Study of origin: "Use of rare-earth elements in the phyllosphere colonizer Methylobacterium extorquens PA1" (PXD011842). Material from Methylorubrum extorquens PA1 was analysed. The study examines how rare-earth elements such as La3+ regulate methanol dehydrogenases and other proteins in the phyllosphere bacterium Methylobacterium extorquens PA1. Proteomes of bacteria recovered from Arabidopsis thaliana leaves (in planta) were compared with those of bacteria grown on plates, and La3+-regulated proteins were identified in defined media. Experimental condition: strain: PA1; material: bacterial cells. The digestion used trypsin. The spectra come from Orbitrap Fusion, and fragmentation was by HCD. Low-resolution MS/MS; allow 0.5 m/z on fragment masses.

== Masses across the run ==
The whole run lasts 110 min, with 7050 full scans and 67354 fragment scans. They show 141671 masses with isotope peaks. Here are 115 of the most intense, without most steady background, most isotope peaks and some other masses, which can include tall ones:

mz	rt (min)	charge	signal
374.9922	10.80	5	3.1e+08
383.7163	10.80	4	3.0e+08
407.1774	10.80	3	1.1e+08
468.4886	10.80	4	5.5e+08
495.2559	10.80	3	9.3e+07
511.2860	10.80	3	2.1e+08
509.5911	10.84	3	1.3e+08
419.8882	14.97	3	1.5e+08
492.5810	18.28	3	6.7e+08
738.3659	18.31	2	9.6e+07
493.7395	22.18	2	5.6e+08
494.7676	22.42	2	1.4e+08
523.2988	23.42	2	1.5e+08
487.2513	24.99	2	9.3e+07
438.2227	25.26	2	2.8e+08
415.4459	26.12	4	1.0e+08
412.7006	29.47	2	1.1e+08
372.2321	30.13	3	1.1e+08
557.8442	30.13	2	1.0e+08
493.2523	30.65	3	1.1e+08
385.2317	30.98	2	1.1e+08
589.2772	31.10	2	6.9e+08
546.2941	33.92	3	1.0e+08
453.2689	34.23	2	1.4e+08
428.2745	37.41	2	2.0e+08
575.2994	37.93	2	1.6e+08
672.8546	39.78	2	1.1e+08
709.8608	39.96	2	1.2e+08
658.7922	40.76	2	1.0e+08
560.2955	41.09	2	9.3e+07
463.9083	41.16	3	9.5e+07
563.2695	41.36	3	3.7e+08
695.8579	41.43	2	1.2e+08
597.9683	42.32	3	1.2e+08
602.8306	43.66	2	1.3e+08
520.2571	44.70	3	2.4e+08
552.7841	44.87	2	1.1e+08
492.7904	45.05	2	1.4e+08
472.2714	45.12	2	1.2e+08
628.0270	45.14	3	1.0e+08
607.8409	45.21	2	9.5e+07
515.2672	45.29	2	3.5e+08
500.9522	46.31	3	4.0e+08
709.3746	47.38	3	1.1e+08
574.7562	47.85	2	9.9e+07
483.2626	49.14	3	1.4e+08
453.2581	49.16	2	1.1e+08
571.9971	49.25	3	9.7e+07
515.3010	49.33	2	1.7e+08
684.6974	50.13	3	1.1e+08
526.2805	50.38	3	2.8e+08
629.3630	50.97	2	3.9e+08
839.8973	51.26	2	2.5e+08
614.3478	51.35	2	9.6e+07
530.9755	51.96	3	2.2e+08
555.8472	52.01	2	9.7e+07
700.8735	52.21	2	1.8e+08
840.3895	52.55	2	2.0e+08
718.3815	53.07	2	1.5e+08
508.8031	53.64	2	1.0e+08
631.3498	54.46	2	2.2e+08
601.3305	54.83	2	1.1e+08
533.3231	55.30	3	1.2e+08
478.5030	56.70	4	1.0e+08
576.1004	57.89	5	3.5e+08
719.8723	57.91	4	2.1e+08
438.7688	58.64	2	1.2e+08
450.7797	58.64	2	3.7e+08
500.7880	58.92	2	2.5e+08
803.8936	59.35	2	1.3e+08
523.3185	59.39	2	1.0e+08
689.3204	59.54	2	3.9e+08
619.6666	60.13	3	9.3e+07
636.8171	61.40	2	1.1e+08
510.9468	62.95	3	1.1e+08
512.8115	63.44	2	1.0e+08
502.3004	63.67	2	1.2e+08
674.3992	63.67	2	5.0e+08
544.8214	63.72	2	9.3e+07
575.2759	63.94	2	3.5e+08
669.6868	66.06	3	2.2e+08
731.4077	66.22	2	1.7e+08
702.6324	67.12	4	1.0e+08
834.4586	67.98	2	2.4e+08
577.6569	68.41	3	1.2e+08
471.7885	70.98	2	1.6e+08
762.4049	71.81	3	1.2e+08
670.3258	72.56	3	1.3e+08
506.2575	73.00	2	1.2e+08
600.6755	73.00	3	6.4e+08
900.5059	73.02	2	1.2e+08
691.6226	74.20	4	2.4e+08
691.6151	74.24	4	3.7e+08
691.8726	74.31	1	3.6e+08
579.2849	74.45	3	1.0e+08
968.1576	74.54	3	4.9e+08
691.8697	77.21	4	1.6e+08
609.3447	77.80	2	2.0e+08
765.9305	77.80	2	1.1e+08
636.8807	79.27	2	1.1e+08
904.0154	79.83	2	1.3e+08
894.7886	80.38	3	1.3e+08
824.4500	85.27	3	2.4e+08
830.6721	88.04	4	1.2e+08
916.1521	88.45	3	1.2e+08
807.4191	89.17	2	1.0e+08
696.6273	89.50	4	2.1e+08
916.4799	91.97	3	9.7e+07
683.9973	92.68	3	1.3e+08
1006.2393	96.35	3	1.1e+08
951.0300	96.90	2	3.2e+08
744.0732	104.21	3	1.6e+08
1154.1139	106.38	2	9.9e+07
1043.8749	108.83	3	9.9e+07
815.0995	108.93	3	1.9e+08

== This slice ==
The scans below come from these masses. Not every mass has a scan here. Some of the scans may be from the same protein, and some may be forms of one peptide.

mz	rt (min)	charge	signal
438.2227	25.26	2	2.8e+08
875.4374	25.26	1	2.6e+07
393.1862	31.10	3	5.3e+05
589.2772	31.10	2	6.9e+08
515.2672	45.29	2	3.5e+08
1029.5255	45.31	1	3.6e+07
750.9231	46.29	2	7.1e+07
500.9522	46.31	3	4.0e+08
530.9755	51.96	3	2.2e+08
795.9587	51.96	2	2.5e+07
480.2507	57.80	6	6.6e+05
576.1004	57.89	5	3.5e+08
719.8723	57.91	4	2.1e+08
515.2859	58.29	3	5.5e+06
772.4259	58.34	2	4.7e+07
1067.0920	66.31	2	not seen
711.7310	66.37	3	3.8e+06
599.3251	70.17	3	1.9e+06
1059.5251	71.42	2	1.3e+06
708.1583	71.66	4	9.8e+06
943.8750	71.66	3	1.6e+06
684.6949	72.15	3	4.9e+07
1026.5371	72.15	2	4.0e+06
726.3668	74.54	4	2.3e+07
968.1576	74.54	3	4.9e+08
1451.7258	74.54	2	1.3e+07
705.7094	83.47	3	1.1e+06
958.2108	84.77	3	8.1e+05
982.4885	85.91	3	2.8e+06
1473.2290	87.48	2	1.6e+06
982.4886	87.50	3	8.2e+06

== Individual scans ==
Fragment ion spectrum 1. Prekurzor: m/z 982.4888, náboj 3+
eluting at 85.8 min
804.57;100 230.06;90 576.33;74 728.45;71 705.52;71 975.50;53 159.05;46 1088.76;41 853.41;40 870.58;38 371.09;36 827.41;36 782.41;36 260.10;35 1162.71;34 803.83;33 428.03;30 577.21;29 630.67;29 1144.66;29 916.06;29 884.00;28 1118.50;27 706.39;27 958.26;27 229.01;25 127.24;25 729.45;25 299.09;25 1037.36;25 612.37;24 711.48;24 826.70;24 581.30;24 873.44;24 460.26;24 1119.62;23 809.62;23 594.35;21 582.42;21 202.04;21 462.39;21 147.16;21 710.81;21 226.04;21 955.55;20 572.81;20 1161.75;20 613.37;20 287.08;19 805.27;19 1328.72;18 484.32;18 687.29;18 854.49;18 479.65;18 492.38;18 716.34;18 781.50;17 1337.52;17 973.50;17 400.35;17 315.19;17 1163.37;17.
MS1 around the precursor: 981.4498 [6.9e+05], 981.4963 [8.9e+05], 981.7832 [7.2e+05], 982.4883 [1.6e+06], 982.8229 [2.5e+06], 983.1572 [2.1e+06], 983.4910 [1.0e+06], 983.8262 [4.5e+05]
Sequence: TQLDGNVAALNAETGETVWK[Carbamyl]VENSDIK
Est. probability: 40%
What each peak is: 147.16 (y1); 159.05 (immonium W); 202.04 (a2); 230.06 (b2); 260.10 (y2); 315.19 (a3 or b6 2+); 462.39 (y4); 576.33 (y5); 577.21 (y5 iso1); 612.37 (b6-NH3); 705.52 (y6); 706.39 (y6 iso1); 711.48 (b7-NH3); 728.45 (b7 or b15 2+); 781.50 (b8-H2O); 782.41 (b8-NH3); 804.57 (y7); 853.41 (b9-NH3); 854.49 (b9-NH3 iso1); 870.58 (b9); 884.00 (b18-H2O 2+); 916.06 (y16-H2O 2+); 955.55 (a10); 975.50 (y8); 1144.66 (y9-NH3); 1161.75 (y9)

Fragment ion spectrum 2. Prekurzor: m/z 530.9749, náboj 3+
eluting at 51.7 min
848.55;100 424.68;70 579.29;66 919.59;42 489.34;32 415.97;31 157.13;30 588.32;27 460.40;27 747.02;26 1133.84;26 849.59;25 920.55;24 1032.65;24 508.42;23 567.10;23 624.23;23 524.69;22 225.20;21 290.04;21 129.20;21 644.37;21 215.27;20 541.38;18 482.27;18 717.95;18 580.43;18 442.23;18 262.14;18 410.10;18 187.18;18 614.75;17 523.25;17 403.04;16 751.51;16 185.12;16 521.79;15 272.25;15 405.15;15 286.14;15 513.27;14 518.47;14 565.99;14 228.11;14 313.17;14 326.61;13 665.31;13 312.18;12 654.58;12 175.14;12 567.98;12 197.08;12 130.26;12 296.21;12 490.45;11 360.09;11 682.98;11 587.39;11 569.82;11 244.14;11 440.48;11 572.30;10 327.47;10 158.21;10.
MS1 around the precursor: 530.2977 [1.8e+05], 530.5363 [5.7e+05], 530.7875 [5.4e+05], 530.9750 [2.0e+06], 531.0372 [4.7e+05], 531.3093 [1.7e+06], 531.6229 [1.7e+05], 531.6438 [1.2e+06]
Sequence: VGSTLTIAPYVVKDK
Est. probability: 99%
What each peak is: 129.20 (a2 or y1-H2O); 157.13 (b2); 244.14 (b3); 262.14 (y2); 415.97 (y7-H2O 2+ or y11 3+); 424.68 (y7 2+); 460.40 (y8 2+); 489.34 (y4); 490.45 (y4 iso1); 541.38 (b6-H2O); 588.32 (y5); 624.23 (y11 2+); 717.95 (y13 2+); 751.51 (y6); 848.55 (y7); 849.59 (y7 iso1); 919.59 (y8); 920.55 (y8 iso1); 1032.65 (y9); 1133.84 (y10)

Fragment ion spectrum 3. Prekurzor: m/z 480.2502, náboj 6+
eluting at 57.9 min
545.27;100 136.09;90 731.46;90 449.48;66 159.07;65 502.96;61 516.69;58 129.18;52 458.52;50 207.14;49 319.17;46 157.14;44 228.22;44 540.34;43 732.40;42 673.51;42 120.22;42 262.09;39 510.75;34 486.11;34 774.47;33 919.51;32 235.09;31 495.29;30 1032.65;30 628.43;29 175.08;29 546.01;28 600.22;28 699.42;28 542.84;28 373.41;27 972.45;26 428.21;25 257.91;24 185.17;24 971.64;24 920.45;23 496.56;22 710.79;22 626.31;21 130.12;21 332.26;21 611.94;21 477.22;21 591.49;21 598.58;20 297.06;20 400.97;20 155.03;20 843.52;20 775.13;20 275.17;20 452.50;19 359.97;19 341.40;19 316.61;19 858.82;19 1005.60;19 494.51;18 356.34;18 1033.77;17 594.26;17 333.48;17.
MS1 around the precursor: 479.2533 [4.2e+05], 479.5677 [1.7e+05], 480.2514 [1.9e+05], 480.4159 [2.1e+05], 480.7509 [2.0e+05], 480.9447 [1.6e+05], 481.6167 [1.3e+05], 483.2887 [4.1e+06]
Sequence: AYATGPDKDLLLASDFNIKNPHYGQK
Est. probability: 99%
What each peak is: 120.22 (immonium F); 129.18 (y1-H2O); 136.09 (immonium Y); 207.14 (a2); 235.09 (b2); 275.17 (y2); 332.26 (y3); 495.29 (y4); 516.69 (y13 3+ or b10 2+); 540.34 (y14 3+); 542.84 (y9 2+); 673.51 (y11 2+); 774.47 (y13 2+); 843.52 (y7); 919.51 (b9); 920.45 (b9 iso1); 971.64 (y8); 1032.65 (b10); 1033.77 (b10 iso1)

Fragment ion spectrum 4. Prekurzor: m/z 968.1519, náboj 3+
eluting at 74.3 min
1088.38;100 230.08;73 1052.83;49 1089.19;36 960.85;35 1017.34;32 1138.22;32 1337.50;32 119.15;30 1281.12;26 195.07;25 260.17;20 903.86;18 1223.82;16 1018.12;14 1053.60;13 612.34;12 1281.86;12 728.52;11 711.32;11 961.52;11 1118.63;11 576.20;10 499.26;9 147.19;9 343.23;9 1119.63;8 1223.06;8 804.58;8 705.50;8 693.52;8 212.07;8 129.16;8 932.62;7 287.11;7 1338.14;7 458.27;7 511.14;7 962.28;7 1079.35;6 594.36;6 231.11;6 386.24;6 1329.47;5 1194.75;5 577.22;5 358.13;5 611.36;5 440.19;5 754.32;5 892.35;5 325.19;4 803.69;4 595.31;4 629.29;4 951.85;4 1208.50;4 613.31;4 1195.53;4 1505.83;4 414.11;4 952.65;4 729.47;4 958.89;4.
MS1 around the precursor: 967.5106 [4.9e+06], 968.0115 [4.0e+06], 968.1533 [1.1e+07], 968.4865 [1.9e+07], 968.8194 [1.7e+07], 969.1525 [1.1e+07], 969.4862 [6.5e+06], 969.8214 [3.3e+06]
Sequence: TQLDGNVAALNAETGETVWKVENSDIK
Est. probability: 99%
What each peak is: 129.16 (y1-H2O); 147.19 (y1); 212.07 (b2-H2O); 230.08 (b2); 260.17 (y2); 325.19 (b3-H2O); 343.23 (b3); 358.13 (y3-NH3); 440.19 (b4-H2O); 458.27 (b4); 576.20 (y5); 577.22 (y5 iso1); 611.36 (b6-H2O); 612.34 (b6-NH3); 613.31 (b6-NH3 iso1); 629.29 (b6); 705.50 (y6); 711.32 (b7-NH3); 728.52 (b15 2+ or b7); 803.69 (y14 2+); 804.58 (y7); 903.86 (y16 2+); 932.62 (y8); 960.85 (y17 2+); 1017.34 (y18 2+); 1052.83 (y19 2+); 1088.38 (y20 2+); 1118.63 (y9); 1119.63 (y9 iso1); 1194.75 (y22 2+); 1223.06 (y23 2+); 1281.12 (y24 2+); 1337.50 (y25 2+)

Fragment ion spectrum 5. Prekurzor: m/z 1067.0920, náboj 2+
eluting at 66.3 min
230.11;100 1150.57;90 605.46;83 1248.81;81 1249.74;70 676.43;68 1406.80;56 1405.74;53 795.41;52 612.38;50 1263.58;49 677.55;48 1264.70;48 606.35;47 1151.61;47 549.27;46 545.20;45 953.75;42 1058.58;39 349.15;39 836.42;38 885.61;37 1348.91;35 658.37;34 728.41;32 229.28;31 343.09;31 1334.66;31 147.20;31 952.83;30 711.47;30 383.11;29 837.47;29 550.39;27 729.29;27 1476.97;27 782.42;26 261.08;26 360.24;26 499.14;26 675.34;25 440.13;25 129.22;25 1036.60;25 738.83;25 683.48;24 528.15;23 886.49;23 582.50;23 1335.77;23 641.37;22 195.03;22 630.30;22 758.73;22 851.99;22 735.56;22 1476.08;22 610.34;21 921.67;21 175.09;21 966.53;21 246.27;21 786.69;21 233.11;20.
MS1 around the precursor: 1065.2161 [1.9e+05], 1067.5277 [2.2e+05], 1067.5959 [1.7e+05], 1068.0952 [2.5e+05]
Sequence: VENSDIKVGSTLTIAPYVVK
Est. probability: 99%
What each peak is: 129.22 (y1-H2O); 147.20 (y1); 229.28 (b2); 246.27 (y2); 343.09 (b3); 528.15 (b5-NH3); 545.20 (b5); 605.46 (y5); 630.30 (a6); 641.37 (b6-NH3); 658.37 (b6); 676.43 (y6); 738.83 (y14 2+); 885.61 (b8); 886.49 (b8 iso1); 1248.81 (y12); 1249.74 (y12 iso1); 1476.08 (y14)

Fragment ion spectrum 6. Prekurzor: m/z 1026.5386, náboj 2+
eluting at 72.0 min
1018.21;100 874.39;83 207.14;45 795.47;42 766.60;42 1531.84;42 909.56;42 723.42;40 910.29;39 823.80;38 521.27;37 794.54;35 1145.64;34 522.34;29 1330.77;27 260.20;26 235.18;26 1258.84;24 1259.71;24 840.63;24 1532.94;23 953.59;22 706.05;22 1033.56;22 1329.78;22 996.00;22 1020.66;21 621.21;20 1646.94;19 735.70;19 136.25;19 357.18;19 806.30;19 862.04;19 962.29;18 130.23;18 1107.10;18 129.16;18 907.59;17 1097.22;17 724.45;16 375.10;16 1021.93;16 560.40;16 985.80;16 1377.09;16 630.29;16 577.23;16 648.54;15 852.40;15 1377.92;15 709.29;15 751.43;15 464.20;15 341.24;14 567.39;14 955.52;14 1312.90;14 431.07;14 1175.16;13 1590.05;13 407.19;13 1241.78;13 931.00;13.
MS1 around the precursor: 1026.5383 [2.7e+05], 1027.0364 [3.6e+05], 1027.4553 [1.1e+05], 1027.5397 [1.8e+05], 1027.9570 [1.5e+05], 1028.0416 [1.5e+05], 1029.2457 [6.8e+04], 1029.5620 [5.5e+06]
Sequence: AYATGPDKDLLLASDFNIK
Est. probability: 99%
What each peak is: 129.16 (y1-H2O); 130.23 (y1-NH3); 136.25 (immonium Y); 207.14 (a2); 235.18 (b2); 260.20 (y2); 357.18 (y3-NH3); 407.19 (b4); 464.20 (b5); 521.27 (y4); 567.39 (y10 2+); 723.42 (y6); 724.45 (y6 iso1); 766.60 (b15 2+); 794.54 (y7); 823.80 (y15 2+); 874.39 (y16 2+); 907.59 (y8); 909.56 (y17 2+); 953.59 (b18 2+); 1020.66 (y9); 1145.64 (b11); 1241.78 (b12-NH3); 1258.84 (b12); 1259.71 (b12 iso1); 1329.78 (b13); 1531.84 (b15); 1532.94 (b15 iso1)

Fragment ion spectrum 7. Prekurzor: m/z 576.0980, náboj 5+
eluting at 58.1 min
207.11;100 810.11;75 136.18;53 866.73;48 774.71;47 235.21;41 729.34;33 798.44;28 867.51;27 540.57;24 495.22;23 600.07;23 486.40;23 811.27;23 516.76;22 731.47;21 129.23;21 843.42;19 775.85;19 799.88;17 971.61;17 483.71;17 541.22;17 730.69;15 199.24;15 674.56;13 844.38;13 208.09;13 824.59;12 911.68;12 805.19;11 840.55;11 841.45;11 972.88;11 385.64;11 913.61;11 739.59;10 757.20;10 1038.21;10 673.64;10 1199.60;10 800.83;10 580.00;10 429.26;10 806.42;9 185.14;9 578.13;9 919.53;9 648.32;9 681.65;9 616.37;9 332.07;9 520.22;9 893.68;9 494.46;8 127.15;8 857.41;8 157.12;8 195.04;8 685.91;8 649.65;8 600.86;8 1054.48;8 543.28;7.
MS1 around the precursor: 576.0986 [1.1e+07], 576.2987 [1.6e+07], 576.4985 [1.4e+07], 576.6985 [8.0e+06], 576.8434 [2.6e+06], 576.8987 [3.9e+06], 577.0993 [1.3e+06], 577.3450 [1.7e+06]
Same neutral mass as scan 3, at another charge and at about the same time. Shared peaks include that scan's b2, b9, y3, y4, y7, y8, y13 2+ and y14 3+.
Sequence: AYATGPDKDLLLASDFNIKNPHYGQK
Est. probability: 99%
What each peak is: 136.18 (immonium Y); 207.11 (a2); 235.21 (b2); 332.07 (y3); 486.40 (y8 2+); 495.22 (y4); 516.76 (b10 2+ or y13 3+); 540.57 (y14 3+); 543.28 (b6-H2O); 600.07 (y10 2+); 648.32 (a7); 729.34 (y6); 774.71 (y13 2+); 810.11 (y14 2+); 843.42 (y7); 844.38 (y7 iso1); 866.73 (y15 2+); 919.53 (b9); 971.61 (y8)

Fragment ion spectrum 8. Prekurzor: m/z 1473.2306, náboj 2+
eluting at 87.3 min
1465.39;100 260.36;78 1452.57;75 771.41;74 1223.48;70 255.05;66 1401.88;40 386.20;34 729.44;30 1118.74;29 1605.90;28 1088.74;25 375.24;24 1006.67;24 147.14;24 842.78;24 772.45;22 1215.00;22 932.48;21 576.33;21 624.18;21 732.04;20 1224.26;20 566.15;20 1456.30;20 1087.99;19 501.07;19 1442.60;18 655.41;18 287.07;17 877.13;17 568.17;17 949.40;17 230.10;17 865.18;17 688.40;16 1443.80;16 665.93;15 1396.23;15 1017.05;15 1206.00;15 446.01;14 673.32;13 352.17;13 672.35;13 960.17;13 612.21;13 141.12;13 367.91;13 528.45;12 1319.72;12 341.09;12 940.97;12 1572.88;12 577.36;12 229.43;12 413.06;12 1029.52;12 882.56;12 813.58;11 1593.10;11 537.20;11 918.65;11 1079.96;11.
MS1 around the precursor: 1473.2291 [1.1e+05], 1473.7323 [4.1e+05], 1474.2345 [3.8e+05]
Against scan 4, the neutral mass is about 43.01 Da heavier. The peaks in common include scan 4's y1, y2, y5, y8, y9, y18 2+, y20 2+ and y23 2+. Shifted by that mass: that scan's b3 to 386.20, b6 to 672.35.
Sequence: [Carbamyl]-TQLDGNVAALNAETGETVWKVENSDIK
Est. probability: 90%
What each peak is: 147.14 (y1); 255.05 (b2-H2O); 260.36 (y2); 375.24 (y3); 386.20 (b3); 576.33 (y5); 655.41 (b6-NH3); 672.35 (b6); 688.40 (y6-NH3); 771.41 (b7); 772.45 (b7 iso1); 932.48 (y8); 1017.05 (y18 2+); 1087.99 (y20 2+); 1118.74 (y9); 1223.48 (y23 2+); 1605.90 (y14)

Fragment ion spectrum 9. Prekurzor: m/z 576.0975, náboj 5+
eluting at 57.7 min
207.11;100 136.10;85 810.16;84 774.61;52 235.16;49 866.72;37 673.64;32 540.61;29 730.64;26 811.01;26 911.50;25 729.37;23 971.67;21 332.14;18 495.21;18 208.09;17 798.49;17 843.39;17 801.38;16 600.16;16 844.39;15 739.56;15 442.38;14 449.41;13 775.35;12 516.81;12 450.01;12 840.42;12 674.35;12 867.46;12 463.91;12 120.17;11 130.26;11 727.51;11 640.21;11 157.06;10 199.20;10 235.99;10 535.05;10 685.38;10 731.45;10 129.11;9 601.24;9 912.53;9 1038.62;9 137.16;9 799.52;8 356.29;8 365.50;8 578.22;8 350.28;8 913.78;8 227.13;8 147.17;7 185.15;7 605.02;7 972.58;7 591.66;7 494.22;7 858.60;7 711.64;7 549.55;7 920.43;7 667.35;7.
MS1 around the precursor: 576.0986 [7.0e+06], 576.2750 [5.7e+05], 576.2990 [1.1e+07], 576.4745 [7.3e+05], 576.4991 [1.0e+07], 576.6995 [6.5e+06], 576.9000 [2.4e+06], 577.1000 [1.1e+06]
The same precursor as scan 7 and at about the same time. Recurring here: that scan's y3, y4, y6, y7, y13 2+, y14 2+, y14 3+ and y15 2+.
Sequence: AYATGPDKDLLLASDFNIKNPHYGQK
Est. probability: 99%
What each peak is: 120.17 (immonium F); 129.11 (y1-H2O); 136.10 (immonium Y); 147.17 (y1); 207.11 (a2); 235.16 (b2); 332.14 (y3); 495.21 (y4); 516.81 (b10 2+ or y13 3+); 540.61 (y14 3+); 578.22 (y15 3+); 673.64 (y11 2+); 729.37 (y6); 774.61 (y13 2+); 810.16 (y14 2+); 843.39 (y7); 866.72 (y15 2+)

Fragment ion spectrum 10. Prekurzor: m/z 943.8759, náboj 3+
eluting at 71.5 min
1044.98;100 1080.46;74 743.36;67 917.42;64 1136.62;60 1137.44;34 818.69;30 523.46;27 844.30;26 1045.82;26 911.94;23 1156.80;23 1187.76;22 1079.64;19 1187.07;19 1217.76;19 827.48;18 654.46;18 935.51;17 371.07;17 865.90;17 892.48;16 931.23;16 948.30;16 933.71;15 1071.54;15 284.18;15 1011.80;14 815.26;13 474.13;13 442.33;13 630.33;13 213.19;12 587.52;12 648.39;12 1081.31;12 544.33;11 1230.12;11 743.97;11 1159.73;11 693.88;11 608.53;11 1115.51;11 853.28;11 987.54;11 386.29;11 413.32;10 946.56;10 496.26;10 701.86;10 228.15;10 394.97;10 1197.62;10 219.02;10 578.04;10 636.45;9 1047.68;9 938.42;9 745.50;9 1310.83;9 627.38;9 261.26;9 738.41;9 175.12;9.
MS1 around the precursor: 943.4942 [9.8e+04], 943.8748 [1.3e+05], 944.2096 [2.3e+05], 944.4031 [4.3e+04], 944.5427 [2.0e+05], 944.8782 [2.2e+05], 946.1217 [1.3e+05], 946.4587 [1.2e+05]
Sequence: VGSTLTIAPYVVKDKVIIGSSGAELGVR
Est. probability: 90%
What each peak is: 175.12 (y1); 394.97 (y8 2+); 523.46 (y11 2+); 627.38 (y6-NH3); 654.46 (b7-H2O); 693.88 (y14 2+); 743.36 (b8); 815.26 (y16 2+); 827.48 (b16-H2O 2+); 1079.64 (y21 2+); 1136.62 (y22 2+); 1187.07 (y23 2+)

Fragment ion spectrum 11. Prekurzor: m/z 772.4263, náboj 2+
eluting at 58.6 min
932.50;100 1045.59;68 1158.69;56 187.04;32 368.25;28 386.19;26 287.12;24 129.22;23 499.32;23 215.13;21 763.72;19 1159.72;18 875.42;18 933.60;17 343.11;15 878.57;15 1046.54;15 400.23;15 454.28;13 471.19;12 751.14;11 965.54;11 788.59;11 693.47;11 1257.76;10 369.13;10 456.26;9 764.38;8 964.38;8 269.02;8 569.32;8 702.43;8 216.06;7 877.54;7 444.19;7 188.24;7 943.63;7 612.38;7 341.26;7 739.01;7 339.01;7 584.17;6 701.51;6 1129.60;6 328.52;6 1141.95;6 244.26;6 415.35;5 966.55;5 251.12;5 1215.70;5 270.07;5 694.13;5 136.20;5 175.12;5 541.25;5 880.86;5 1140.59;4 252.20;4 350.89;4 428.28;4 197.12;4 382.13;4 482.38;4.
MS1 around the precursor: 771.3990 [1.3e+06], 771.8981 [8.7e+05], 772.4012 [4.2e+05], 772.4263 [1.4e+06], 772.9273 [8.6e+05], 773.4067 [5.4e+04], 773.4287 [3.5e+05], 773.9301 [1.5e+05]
Sequence: [Carbamyl]-DKVIIGSSGAELGVR
Est. probability: 85%
What each peak is: 175.12 (y1); 269.02 (b2-H2O); 287.12 (b2); 368.25 (b3-H2O); 386.19 (b3); 444.19 (y4); 482.38 (b4-NH3); 499.32 (b4); 612.38 (b5); 693.47 (y14 2+); 701.51 (y7); 763.72 (parent-H2O 2+); 788.59 (y8); 875.42 (y9); 932.50 (y10); 933.60 (y10 iso1); 943.63 (a10); 1045.59 (y11); 1046.54 (y11 iso1); 1140.59 (y12-H2O); 1158.69 (y12); 1159.72 (y12 iso1); 1257.76 (y13)

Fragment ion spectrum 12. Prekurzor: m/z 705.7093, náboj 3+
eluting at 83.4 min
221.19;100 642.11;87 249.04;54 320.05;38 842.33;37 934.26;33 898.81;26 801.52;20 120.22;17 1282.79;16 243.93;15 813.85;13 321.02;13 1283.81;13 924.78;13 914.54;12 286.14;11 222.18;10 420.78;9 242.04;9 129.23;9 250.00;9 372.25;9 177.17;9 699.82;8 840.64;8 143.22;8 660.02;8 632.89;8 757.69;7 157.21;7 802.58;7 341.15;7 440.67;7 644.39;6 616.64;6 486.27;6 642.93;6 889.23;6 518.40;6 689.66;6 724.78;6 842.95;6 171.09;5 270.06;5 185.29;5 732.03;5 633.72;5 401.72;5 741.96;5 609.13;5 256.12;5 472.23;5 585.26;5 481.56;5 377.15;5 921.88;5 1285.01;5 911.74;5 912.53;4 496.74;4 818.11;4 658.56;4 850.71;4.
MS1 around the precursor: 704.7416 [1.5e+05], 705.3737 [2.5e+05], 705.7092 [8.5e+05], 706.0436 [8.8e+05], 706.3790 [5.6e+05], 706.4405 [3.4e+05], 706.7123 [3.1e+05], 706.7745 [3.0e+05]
Sequence: TFALGLDDPGTILWQDKPK
Est. probability: 99%
What each peak is: 120.22 (immonium F); 129.23 (y1-H2O); 221.19 (a2); 243.93 (y2 or y4 2+); 249.04 (b2); 320.05 (b3); 372.25 (y3); 472.23 (b5-H2O); 642.11 (y11 2+); 741.96 (b14-H2O 2+); 801.52 (y6); 802.58 (y6 iso1); 813.85 (y14 2+); 842.33 (y15 2+); 898.81 (y16 2+); 914.54 (y7); 934.26 (y17 2+); 1282.79 (y11); 1283.81 (y11 iso1)

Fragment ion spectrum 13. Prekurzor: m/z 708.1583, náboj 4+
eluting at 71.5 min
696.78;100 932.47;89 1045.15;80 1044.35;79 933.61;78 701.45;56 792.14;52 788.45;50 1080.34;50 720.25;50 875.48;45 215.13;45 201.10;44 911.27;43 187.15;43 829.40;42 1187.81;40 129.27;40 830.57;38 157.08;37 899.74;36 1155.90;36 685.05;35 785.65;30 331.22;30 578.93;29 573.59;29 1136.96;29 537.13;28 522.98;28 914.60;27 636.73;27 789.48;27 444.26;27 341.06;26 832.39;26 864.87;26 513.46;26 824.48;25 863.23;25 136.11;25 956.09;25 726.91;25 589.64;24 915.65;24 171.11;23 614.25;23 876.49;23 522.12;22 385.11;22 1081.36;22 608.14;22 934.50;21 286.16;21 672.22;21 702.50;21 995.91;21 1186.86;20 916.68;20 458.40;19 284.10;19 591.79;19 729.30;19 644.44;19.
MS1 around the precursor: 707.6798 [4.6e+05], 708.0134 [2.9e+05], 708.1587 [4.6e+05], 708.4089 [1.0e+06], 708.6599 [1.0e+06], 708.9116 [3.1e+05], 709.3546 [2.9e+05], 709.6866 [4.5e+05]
Against scan 11, this peptide measures about 1285.77 Da heavier. Shared peaks include scan 11's y4, y7, y8, y9 and y10.
Sequence: VGSTLTIAPYVVKDKVIIGSSGAELGVR
Est. probability: 99%
What each peak is: 136.11 (immonium Y); 157.08 (b2); 331.22 (y3); 444.26 (y4); 458.40 (b5); 644.44 (y6 or a7); 696.78 (y20 3+); 701.45 (y7); 702.50 (y7 iso1); 720.25 (y21 3+); 788.45 (y8); 789.48 (y8 iso1); 829.40 (y24 3+); 864.87 (y17 2+); 875.48 (y9); 876.49 (y9 iso1); 932.47 (y10); 995.91 (y19 2+); 1044.35 (y20 2+); 1186.86 (y23 2+)

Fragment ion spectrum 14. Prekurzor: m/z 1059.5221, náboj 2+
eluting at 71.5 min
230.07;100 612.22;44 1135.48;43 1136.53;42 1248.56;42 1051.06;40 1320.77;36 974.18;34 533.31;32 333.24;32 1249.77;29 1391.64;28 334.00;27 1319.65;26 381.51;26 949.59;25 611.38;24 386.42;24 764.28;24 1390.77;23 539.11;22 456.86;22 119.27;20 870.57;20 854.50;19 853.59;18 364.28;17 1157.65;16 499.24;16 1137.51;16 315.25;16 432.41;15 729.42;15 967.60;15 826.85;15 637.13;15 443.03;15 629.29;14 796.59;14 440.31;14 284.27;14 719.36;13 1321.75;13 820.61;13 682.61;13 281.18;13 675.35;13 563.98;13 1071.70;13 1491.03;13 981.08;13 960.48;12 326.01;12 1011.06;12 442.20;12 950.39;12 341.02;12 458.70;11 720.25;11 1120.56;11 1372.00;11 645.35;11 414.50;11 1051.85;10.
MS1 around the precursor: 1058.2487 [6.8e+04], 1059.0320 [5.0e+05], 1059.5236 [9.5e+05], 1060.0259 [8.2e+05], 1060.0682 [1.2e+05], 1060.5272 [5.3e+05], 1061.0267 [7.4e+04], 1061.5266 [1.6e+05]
Sequence: TQLDGNVAALN[Deamidated]AETGETVWK
Est. probability: 90%
What each peak is: 230.07 (b2); 315.25 (a3 or y2-H2O); 326.01 (b3-NH3); 333.24 (y2); 432.41 (y3); 440.31 (b4-H2O); 533.31 (y4); 611.38 (b6-H2O); 612.22 (b6-NH3); 629.29 (b6); 645.35 (y5-NH3); 719.36 (y6); 820.61 (y7); 853.59 (b9-NH3); 870.57 (b9); 949.59 (y8); 950.39 (y8 iso1); 1135.48 (y10); 1248.56 (y11); 1319.65 (y12); 1390.77 (y13)

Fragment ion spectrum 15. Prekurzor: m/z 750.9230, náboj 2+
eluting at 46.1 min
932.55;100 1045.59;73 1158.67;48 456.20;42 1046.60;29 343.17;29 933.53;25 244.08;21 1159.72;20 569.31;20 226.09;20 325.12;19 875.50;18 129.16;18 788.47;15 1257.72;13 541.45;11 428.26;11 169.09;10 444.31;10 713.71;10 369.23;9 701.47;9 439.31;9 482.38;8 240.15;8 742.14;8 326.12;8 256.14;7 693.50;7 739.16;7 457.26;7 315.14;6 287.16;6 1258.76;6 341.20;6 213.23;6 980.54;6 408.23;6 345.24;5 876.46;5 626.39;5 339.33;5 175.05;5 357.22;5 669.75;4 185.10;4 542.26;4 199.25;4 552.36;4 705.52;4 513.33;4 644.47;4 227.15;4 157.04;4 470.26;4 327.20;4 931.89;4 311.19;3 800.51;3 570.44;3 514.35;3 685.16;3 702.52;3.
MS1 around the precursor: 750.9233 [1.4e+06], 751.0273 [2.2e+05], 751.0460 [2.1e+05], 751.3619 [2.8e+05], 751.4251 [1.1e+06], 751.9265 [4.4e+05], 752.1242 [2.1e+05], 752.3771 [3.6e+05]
Compared with scan 11, this peptide measures about 43.01 Da lighter. Recurring here: that scan's y7, y8, y9, y10, y11, y12, y13 and y14 2+. Moved by the same mass: that scan's b2 to 244.08, b3 to 343.17, b4 to 456.20, b5 to 569.31.
Sequence: DKVIIGSSGAELGVR
Est. probability: 99%
What each peak is: 157.04 (y1-H2O); 175.05 (y1); 226.09 (b2-H2O); 244.08 (b2); 256.14 (y2-H2O); 315.14 (a3); 325.12 (b3-H2O); 343.17 (b3); 428.26 (a4); 439.31 (b4-NH3); 444.31 (y4); 456.20 (b4); 457.26 (b4 iso1); 541.45 (a5); 552.36 (b5-NH3); 569.31 (b5); 570.44 (b5 iso1); 644.47 (y6); 693.50 (y14 2+); 701.47 (y7); 702.52 (y7 iso1); 742.14 (parent-H2O 2+); 788.47 (y8); 800.51 (b8); 875.50 (y9); 876.46 (y9 iso1); 932.55 (y10); 933.53 (y10 iso1); 1045.59 (y11); 1046.60 (y11 iso1); 1158.67 (y12); 1159.72 (y12 iso1); 1257.72 (y13); 1258.76 (y13 iso1)

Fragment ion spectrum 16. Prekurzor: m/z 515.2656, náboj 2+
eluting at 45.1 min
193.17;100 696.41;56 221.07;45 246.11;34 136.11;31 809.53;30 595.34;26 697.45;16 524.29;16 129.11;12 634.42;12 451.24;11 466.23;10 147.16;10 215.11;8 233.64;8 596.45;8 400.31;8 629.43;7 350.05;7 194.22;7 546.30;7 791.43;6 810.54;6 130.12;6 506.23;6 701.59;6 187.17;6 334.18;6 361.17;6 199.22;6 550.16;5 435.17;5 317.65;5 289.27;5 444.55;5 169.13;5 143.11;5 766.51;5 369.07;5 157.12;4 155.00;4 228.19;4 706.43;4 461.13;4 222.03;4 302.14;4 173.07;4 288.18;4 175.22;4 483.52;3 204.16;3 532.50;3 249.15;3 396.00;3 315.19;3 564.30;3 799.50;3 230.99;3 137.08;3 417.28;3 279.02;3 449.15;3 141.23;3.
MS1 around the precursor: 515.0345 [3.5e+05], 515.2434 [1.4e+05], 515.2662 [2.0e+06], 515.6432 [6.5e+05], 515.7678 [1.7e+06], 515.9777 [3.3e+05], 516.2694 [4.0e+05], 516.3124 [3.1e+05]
Sequence: GYLTAYDVK
Est. probability: 99%
What each peak is: 129.11 (y1-H2O); 136.11 (immonium Y); 147.16 (y1); 193.17 (a2); 221.07 (b2); 228.19 (y2-H2O); 246.11 (y2); 334.18 (b3); 361.17 (y3); 417.28 (b4-H2O); 435.17 (b4); 524.29 (y4); 595.34 (y5); 596.45 (y5 iso1); 696.41 (y6); 697.45 (y6 iso1); 791.43 (y7-H2O); 809.53 (y7); 810.54 (y7 iso1)

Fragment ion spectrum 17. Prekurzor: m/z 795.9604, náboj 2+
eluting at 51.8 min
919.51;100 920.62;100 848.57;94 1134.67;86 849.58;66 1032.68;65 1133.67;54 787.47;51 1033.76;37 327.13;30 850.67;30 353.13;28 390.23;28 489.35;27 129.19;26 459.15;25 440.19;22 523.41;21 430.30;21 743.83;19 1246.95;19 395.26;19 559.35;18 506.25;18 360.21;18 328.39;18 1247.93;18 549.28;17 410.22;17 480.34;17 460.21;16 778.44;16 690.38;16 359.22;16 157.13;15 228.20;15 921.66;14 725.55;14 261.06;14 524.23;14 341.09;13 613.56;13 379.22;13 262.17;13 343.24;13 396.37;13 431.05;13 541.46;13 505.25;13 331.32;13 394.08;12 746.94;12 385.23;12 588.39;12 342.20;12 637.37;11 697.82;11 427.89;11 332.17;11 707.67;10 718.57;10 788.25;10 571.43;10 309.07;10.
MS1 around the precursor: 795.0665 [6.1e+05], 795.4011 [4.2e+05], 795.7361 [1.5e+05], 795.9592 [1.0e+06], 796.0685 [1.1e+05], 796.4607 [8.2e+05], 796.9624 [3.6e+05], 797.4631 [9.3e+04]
Same neutral mass as scan 2, in a different charge state and at about the same time. The peaks in common include that scan's b2, y2, y4, y5, y7, y8, y9 and y10.
Sequence: VGSTLTIAPYVVKDK
Est. probability: 99%
What each peak is: 129.19 (a2 or y1-H2O); 157.13 (b2); 262.17 (y2); 327.13 (b4-H2O); 390.23 (y3); 430.30 (a5); 489.35 (y4); 559.35 (b6); 571.43 (y5-NH3); 588.39 (y5); 725.55 (b8-H2O); 848.57 (y7); 849.58 (y7 iso1); 919.51 (y8); 1032.68 (y9); 1033.76 (y9 iso1); 1133.67 (y10)

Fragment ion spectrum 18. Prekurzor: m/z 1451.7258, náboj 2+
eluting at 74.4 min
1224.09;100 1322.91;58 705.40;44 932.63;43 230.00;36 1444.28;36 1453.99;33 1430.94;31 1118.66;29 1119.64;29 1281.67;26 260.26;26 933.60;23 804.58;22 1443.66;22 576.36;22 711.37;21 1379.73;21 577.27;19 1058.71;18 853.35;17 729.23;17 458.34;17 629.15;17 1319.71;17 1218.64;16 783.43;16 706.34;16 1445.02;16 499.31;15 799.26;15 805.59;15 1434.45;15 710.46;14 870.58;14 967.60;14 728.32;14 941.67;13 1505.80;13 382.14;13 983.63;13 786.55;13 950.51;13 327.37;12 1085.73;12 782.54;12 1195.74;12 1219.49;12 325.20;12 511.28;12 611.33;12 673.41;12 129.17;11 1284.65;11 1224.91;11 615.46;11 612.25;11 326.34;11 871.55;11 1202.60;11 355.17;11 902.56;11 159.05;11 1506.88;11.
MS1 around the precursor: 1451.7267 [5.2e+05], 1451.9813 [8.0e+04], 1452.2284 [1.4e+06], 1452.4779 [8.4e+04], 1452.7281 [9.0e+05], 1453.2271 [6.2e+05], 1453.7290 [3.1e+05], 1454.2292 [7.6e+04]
Same neutral mass as scan 4, in a different charge state and at about the same time. The peaks in common include that scan's b4, b6, y2, y5, y6, y7, y8 and y9.
Sequence: TQLDGNVAALNAETGETVWKVENSDIK
Est. probability: 98%
What each peak is: 129.17 (y1-H2O); 159.05 (immonium W); 230.00 (b2); 260.26 (y2); 325.20 (b3-H2O); 458.34 (b4); 576.36 (y5); 611.33 (b6-H2O); 629.15 (b6); 705.40 (y6); 706.34 (y6 iso1); 710.46 (b7-H2O); 711.37 (b7-NH3); 728.32 (b7); 782.54 (b8-NH3); 786.55 (y7-H2O); 799.26 (b8); 804.58 (y7); 805.59 (y7 iso1); 853.35 (b9-NH3); 870.58 (b9); 932.63 (y8); 933.60 (y8 iso1); 983.63 (b10); 1118.66 (y9)

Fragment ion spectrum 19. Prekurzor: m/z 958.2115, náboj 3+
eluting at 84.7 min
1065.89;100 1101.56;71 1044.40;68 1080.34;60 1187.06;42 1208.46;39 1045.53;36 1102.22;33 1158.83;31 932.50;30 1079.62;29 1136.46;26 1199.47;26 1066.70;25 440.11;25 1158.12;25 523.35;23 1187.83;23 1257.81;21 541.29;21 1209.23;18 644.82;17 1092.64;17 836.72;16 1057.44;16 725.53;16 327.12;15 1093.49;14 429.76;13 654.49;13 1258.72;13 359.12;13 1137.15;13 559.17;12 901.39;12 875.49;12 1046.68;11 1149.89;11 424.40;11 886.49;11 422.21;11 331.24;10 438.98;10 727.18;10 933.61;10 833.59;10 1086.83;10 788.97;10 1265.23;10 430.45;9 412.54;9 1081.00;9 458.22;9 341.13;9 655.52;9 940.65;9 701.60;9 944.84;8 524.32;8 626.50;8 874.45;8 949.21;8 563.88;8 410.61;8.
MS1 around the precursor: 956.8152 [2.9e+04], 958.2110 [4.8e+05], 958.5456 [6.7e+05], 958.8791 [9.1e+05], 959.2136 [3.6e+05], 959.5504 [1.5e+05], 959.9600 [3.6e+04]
Sequence: VGSTLTIAPYVVK[Carbamyl]DKVIIGSSGAELGVR
Est. probability: 45%
Alternative assignments: VGSTLTIAPYVVKDK[Carbamyl]VIIGSSGAELGVR (prob. 45%)
Same sequence; the site is what is uncertain.
What each peak is, taking the likeliest candidate: 331.24 (y3); 458.22 (b5); 523.35 (y11 2+); 541.29 (b6-H2O); 559.17 (b6); 626.50 (y6-H2O); 654.49 (b7-H2O); 701.60 (y7); 725.53 (b8-H2O); 836.72 (y16 2+); 875.49 (y9); 886.49 (y17 2+); 932.50 (y10); 933.61 (y10 iso1); 1065.89 (y20 2+); 1086.83 (b21 2+); 1101.56 (y21 2+); 1158.12 (y22 2+); 1158.83 (y12); 1208.46 (y23 2+); 1257.81 (y13); 1258.72 (y13 iso1)

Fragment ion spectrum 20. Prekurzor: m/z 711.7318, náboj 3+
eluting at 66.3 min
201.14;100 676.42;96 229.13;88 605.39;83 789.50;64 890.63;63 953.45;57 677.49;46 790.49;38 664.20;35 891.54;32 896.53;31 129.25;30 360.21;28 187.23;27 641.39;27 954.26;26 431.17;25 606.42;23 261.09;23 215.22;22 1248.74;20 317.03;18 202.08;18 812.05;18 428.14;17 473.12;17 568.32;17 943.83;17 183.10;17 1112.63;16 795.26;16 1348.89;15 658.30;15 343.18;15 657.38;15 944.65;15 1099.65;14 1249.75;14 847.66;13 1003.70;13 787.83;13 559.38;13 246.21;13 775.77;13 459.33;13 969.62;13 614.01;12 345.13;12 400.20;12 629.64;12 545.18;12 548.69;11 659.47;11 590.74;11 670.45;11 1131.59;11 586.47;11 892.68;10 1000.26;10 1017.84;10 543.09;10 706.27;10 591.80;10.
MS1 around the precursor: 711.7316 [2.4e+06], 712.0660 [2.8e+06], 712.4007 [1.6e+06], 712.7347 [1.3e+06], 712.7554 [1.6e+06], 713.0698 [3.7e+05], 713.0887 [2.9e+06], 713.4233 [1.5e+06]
The same neutral mass as scan 5, at another charge and at about the same time. The peaks in common include that scan's b2, b3, b5, b6, y2, y5, y6 and y12.
Sequence: VENSDIKVGSTLTIAPYVVK
Est. probability: 99%
What each peak is: 201.14 (a2); 229.13 (b2); 246.21 (y2); 343.18 (b3); 345.13 (y3); 545.18 (b5); 605.39 (y5); 606.42 (y5 iso1); 641.39 (b6-NH3); 658.30 (b6); 676.42 (y6); 677.49 (y6 iso1); 789.50 (y7); 790.49 (y7 iso1); 795.26 (y15 2+); 890.63 (y8); 891.54 (y8 iso1); 953.45 (y18 2+); 1003.70 (y9); 1017.84 (y19 2+); 1248.74 (y12); 1249.75 (y12 iso1)

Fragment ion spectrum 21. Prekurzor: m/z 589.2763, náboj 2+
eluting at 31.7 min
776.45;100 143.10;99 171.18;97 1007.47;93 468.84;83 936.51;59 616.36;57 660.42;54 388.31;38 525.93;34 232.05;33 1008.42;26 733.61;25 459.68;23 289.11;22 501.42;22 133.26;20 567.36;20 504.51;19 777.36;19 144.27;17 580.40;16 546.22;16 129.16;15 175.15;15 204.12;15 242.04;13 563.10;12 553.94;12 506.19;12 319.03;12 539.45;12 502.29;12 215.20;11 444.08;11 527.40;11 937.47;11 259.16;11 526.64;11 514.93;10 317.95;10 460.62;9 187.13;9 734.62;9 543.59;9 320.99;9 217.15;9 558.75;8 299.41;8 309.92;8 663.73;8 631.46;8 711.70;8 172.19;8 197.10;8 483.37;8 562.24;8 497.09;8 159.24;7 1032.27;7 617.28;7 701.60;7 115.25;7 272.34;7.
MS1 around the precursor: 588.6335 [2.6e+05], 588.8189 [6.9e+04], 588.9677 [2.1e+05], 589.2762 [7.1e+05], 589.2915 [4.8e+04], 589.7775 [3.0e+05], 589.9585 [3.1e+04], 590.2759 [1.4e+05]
Sequence: AVAC[Carbamidomethyl]C[Carbamidomethyl]DLVNR
Est. probability: 99%
What each peak is: 143.10 (a2); 171.18 (b2); 175.15 (y1); 272.34 (y2-NH3); 289.11 (y2); 388.31 (y3); 468.84 (y7 2+); 483.37 (y4-H2O); 501.42 (y4); 504.51 (y8 2+); 553.94 (y9 2+); 562.24 (b5); 580.40 (parent-H2O 2+); 616.36 (y5); 617.28 (y5 iso1); 776.45 (y6); 777.36 (y6 iso1); 936.51 (y7); 937.47 (y7 iso1); 1007.47 (y8); 1008.42 (y8 iso1)

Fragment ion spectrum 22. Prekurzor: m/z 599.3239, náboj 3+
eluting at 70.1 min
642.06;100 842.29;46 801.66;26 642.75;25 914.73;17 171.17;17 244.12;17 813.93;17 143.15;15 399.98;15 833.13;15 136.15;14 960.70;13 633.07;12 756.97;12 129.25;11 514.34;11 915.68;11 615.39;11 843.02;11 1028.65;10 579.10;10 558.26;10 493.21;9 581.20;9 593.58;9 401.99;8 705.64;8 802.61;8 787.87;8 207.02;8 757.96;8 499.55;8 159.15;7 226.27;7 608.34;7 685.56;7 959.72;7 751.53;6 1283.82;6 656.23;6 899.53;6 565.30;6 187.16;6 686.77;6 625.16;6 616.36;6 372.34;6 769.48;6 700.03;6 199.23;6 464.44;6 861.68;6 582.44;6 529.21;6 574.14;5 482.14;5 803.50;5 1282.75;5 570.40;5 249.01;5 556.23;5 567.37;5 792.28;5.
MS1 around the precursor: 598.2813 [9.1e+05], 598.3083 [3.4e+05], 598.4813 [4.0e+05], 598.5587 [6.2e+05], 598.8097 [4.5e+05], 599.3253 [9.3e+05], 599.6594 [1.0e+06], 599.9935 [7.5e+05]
Against scan 12, the neutral mass is about 319.16 Da lighter. The peaks in common include that scan's y3, y6, y7, y11, y11 2+, y14 2+ and y15 2+.
Sequence: LGLDDPGTILWQDKPK
Est. probability: 99%
What each peak is: 129.25 (y1-H2O); 143.15 (a2); 159.15 (immonium W); 171.17 (b2); 226.27 (y2-H2O); 244.12 (y2); 372.34 (y3); 514.34 (b5 or y8 2+); 615.39 (y5); 616.36 (y5 iso1); 633.07 (y11-H2O 2+); 642.06 (y11 2+); 756.97 (y13 2+); 769.48 (b8); 801.66 (y6); 802.61 (y6 iso1); 813.93 (y14 2+); 833.13 (y15-H2O 2+); 842.29 (y15 2+); 914.73 (y7); 915.68 (y7 iso1); 1282.75 (y11)

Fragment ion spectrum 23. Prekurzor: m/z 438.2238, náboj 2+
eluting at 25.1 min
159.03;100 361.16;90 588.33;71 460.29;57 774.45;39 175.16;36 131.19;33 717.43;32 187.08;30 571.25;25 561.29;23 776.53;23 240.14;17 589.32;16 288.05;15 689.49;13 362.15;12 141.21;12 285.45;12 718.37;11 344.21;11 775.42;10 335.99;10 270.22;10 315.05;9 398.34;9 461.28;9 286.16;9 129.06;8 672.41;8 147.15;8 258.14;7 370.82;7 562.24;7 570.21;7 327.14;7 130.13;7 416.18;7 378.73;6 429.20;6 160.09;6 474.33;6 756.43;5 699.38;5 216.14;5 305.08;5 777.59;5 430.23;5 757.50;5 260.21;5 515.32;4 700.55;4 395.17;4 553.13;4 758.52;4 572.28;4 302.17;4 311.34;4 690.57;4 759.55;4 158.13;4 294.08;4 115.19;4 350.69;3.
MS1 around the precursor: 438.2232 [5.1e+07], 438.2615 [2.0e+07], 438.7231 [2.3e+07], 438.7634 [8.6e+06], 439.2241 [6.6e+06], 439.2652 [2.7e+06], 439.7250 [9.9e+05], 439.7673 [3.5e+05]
Sequence: TGEQVWR
Est. probability: 99%
What each peak is: 131.19 (a2); 141.21 (b2-H2O); 158.13 (y1-NH3); 175.16 (y1); 260.21 (a3); 270.22 (b3-H2O); 288.05 (b3); 344.21 (y2-NH3); 361.16 (y2); 362.15 (y2 iso1); 416.18 (b4); 429.20 (parent-H2O 2+); 460.29 (y3); 461.28 (y3 iso1); 515.32 (b5); 588.33 (y4); 589.32 (y4 iso1); 699.38 (y5-H2O); 717.43 (y5); 718.37 (y5 iso1); 756.43 (y6-H2O); 774.45 (y6); 775.42 (y6 iso1)

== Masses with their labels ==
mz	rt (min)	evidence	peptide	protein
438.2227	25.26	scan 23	TGEQVWR	mxaF
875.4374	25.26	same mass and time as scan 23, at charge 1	TGEQVWR	mxaF
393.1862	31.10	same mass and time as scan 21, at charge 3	AVAC[Carbamidomethyl]C[Carbamidomethyl]DLVNR	mxaF
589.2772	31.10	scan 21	AVAC[Carbamidomethyl]C[Carbamidomethyl]DLVNR	mxaF
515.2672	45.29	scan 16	GYLTAYDVK	mxaF
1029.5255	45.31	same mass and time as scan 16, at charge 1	GYLTAYDVK	mxaF
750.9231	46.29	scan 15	DKVIIGSSGAELGVR	mxaF
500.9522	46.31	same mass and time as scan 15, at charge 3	DKVIIGSSGAELGVR	mxaF
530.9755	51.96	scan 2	VGSTLTIAPYVVKDK	mxaF
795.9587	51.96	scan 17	VGSTLTIAPYVVKDK	mxaF
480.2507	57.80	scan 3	AYATGPDKDLLLASDFNIKNPHYGQK	mxaF
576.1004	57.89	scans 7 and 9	AYATGPDKDLLLASDFNIKNPHYGQK	mxaF
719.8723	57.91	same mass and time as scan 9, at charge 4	AYATGPDKDLLLASDFNIKNPHYGQK	mxaF
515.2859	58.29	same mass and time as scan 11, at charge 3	[Carbamyl]-DKVIIGSSGAELGVR	mxaF
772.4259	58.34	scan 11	[Carbamyl]-DKVIIGSSGAELGVR	mxaF
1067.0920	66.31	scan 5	VENSDIKVGSTLTIAPYVVK	mxaF
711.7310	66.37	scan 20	VENSDIKVGSTLTIAPYVVK	mxaF
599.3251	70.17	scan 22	LGLDDPGTILWQDKPK	mxaF
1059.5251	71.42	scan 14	TQLDGNVAALN[Deamidated]AETGETVWK	mxaF
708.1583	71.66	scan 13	VGSTLTIAPYVVKDKVIIGSSGAELGVR	mxaF
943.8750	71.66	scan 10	VGSTLTIAPYVVKDKVIIGSSGAELGVR	mxaF
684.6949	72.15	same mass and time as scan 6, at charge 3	AYATGPDKDLLLASDFNIK	mxaF
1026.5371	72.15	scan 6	AYATGPDKDLLLASDFNIK	mxaF
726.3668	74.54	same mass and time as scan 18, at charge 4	TQLDGNVAALNAETGETVWKVENSDIK	mxaF
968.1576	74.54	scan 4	TQLDGNVAALNAETGETVWKVENSDIK	mxaF
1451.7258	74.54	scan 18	TQLDGNVAALNAETGETVWKVENSDIK	mxaF
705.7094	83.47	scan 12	TFALGLDDPGTILWQDKPK	mxaF
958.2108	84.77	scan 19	VGSTLTIAPYVVK[Carbamyl]DKVIIGSSGAELGVR (site uncertain)	mxaF
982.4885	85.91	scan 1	TQLDGNVAALNAETGETVWK[Carbamyl]VENSDIK (only a guess)	mxaF, if the peptide is right
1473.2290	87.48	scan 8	[Carbamyl]-TQLDGNVAALNAETGETVWKVENSDIK	mxaF
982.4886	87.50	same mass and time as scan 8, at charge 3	[Carbamyl]-TQLDGNVAALNAETGETVWKVENSDIK	mxaF

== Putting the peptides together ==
- Scans 2, 3, 4, 5, 6, 7, 8, 9, 10, 11, 12, 13, 14, 15, 16, 17, 18, 19, 20, 21, 22 and 23: 13 peptides of Methanol dehydrogenase, alpha subunit (mxaF, A0A1P8QPB7, Methylorubrum extorquens). These scans cover residues 102-120, 127-136 and 154-250 of its 626 residues. Scan 1 may belong here too.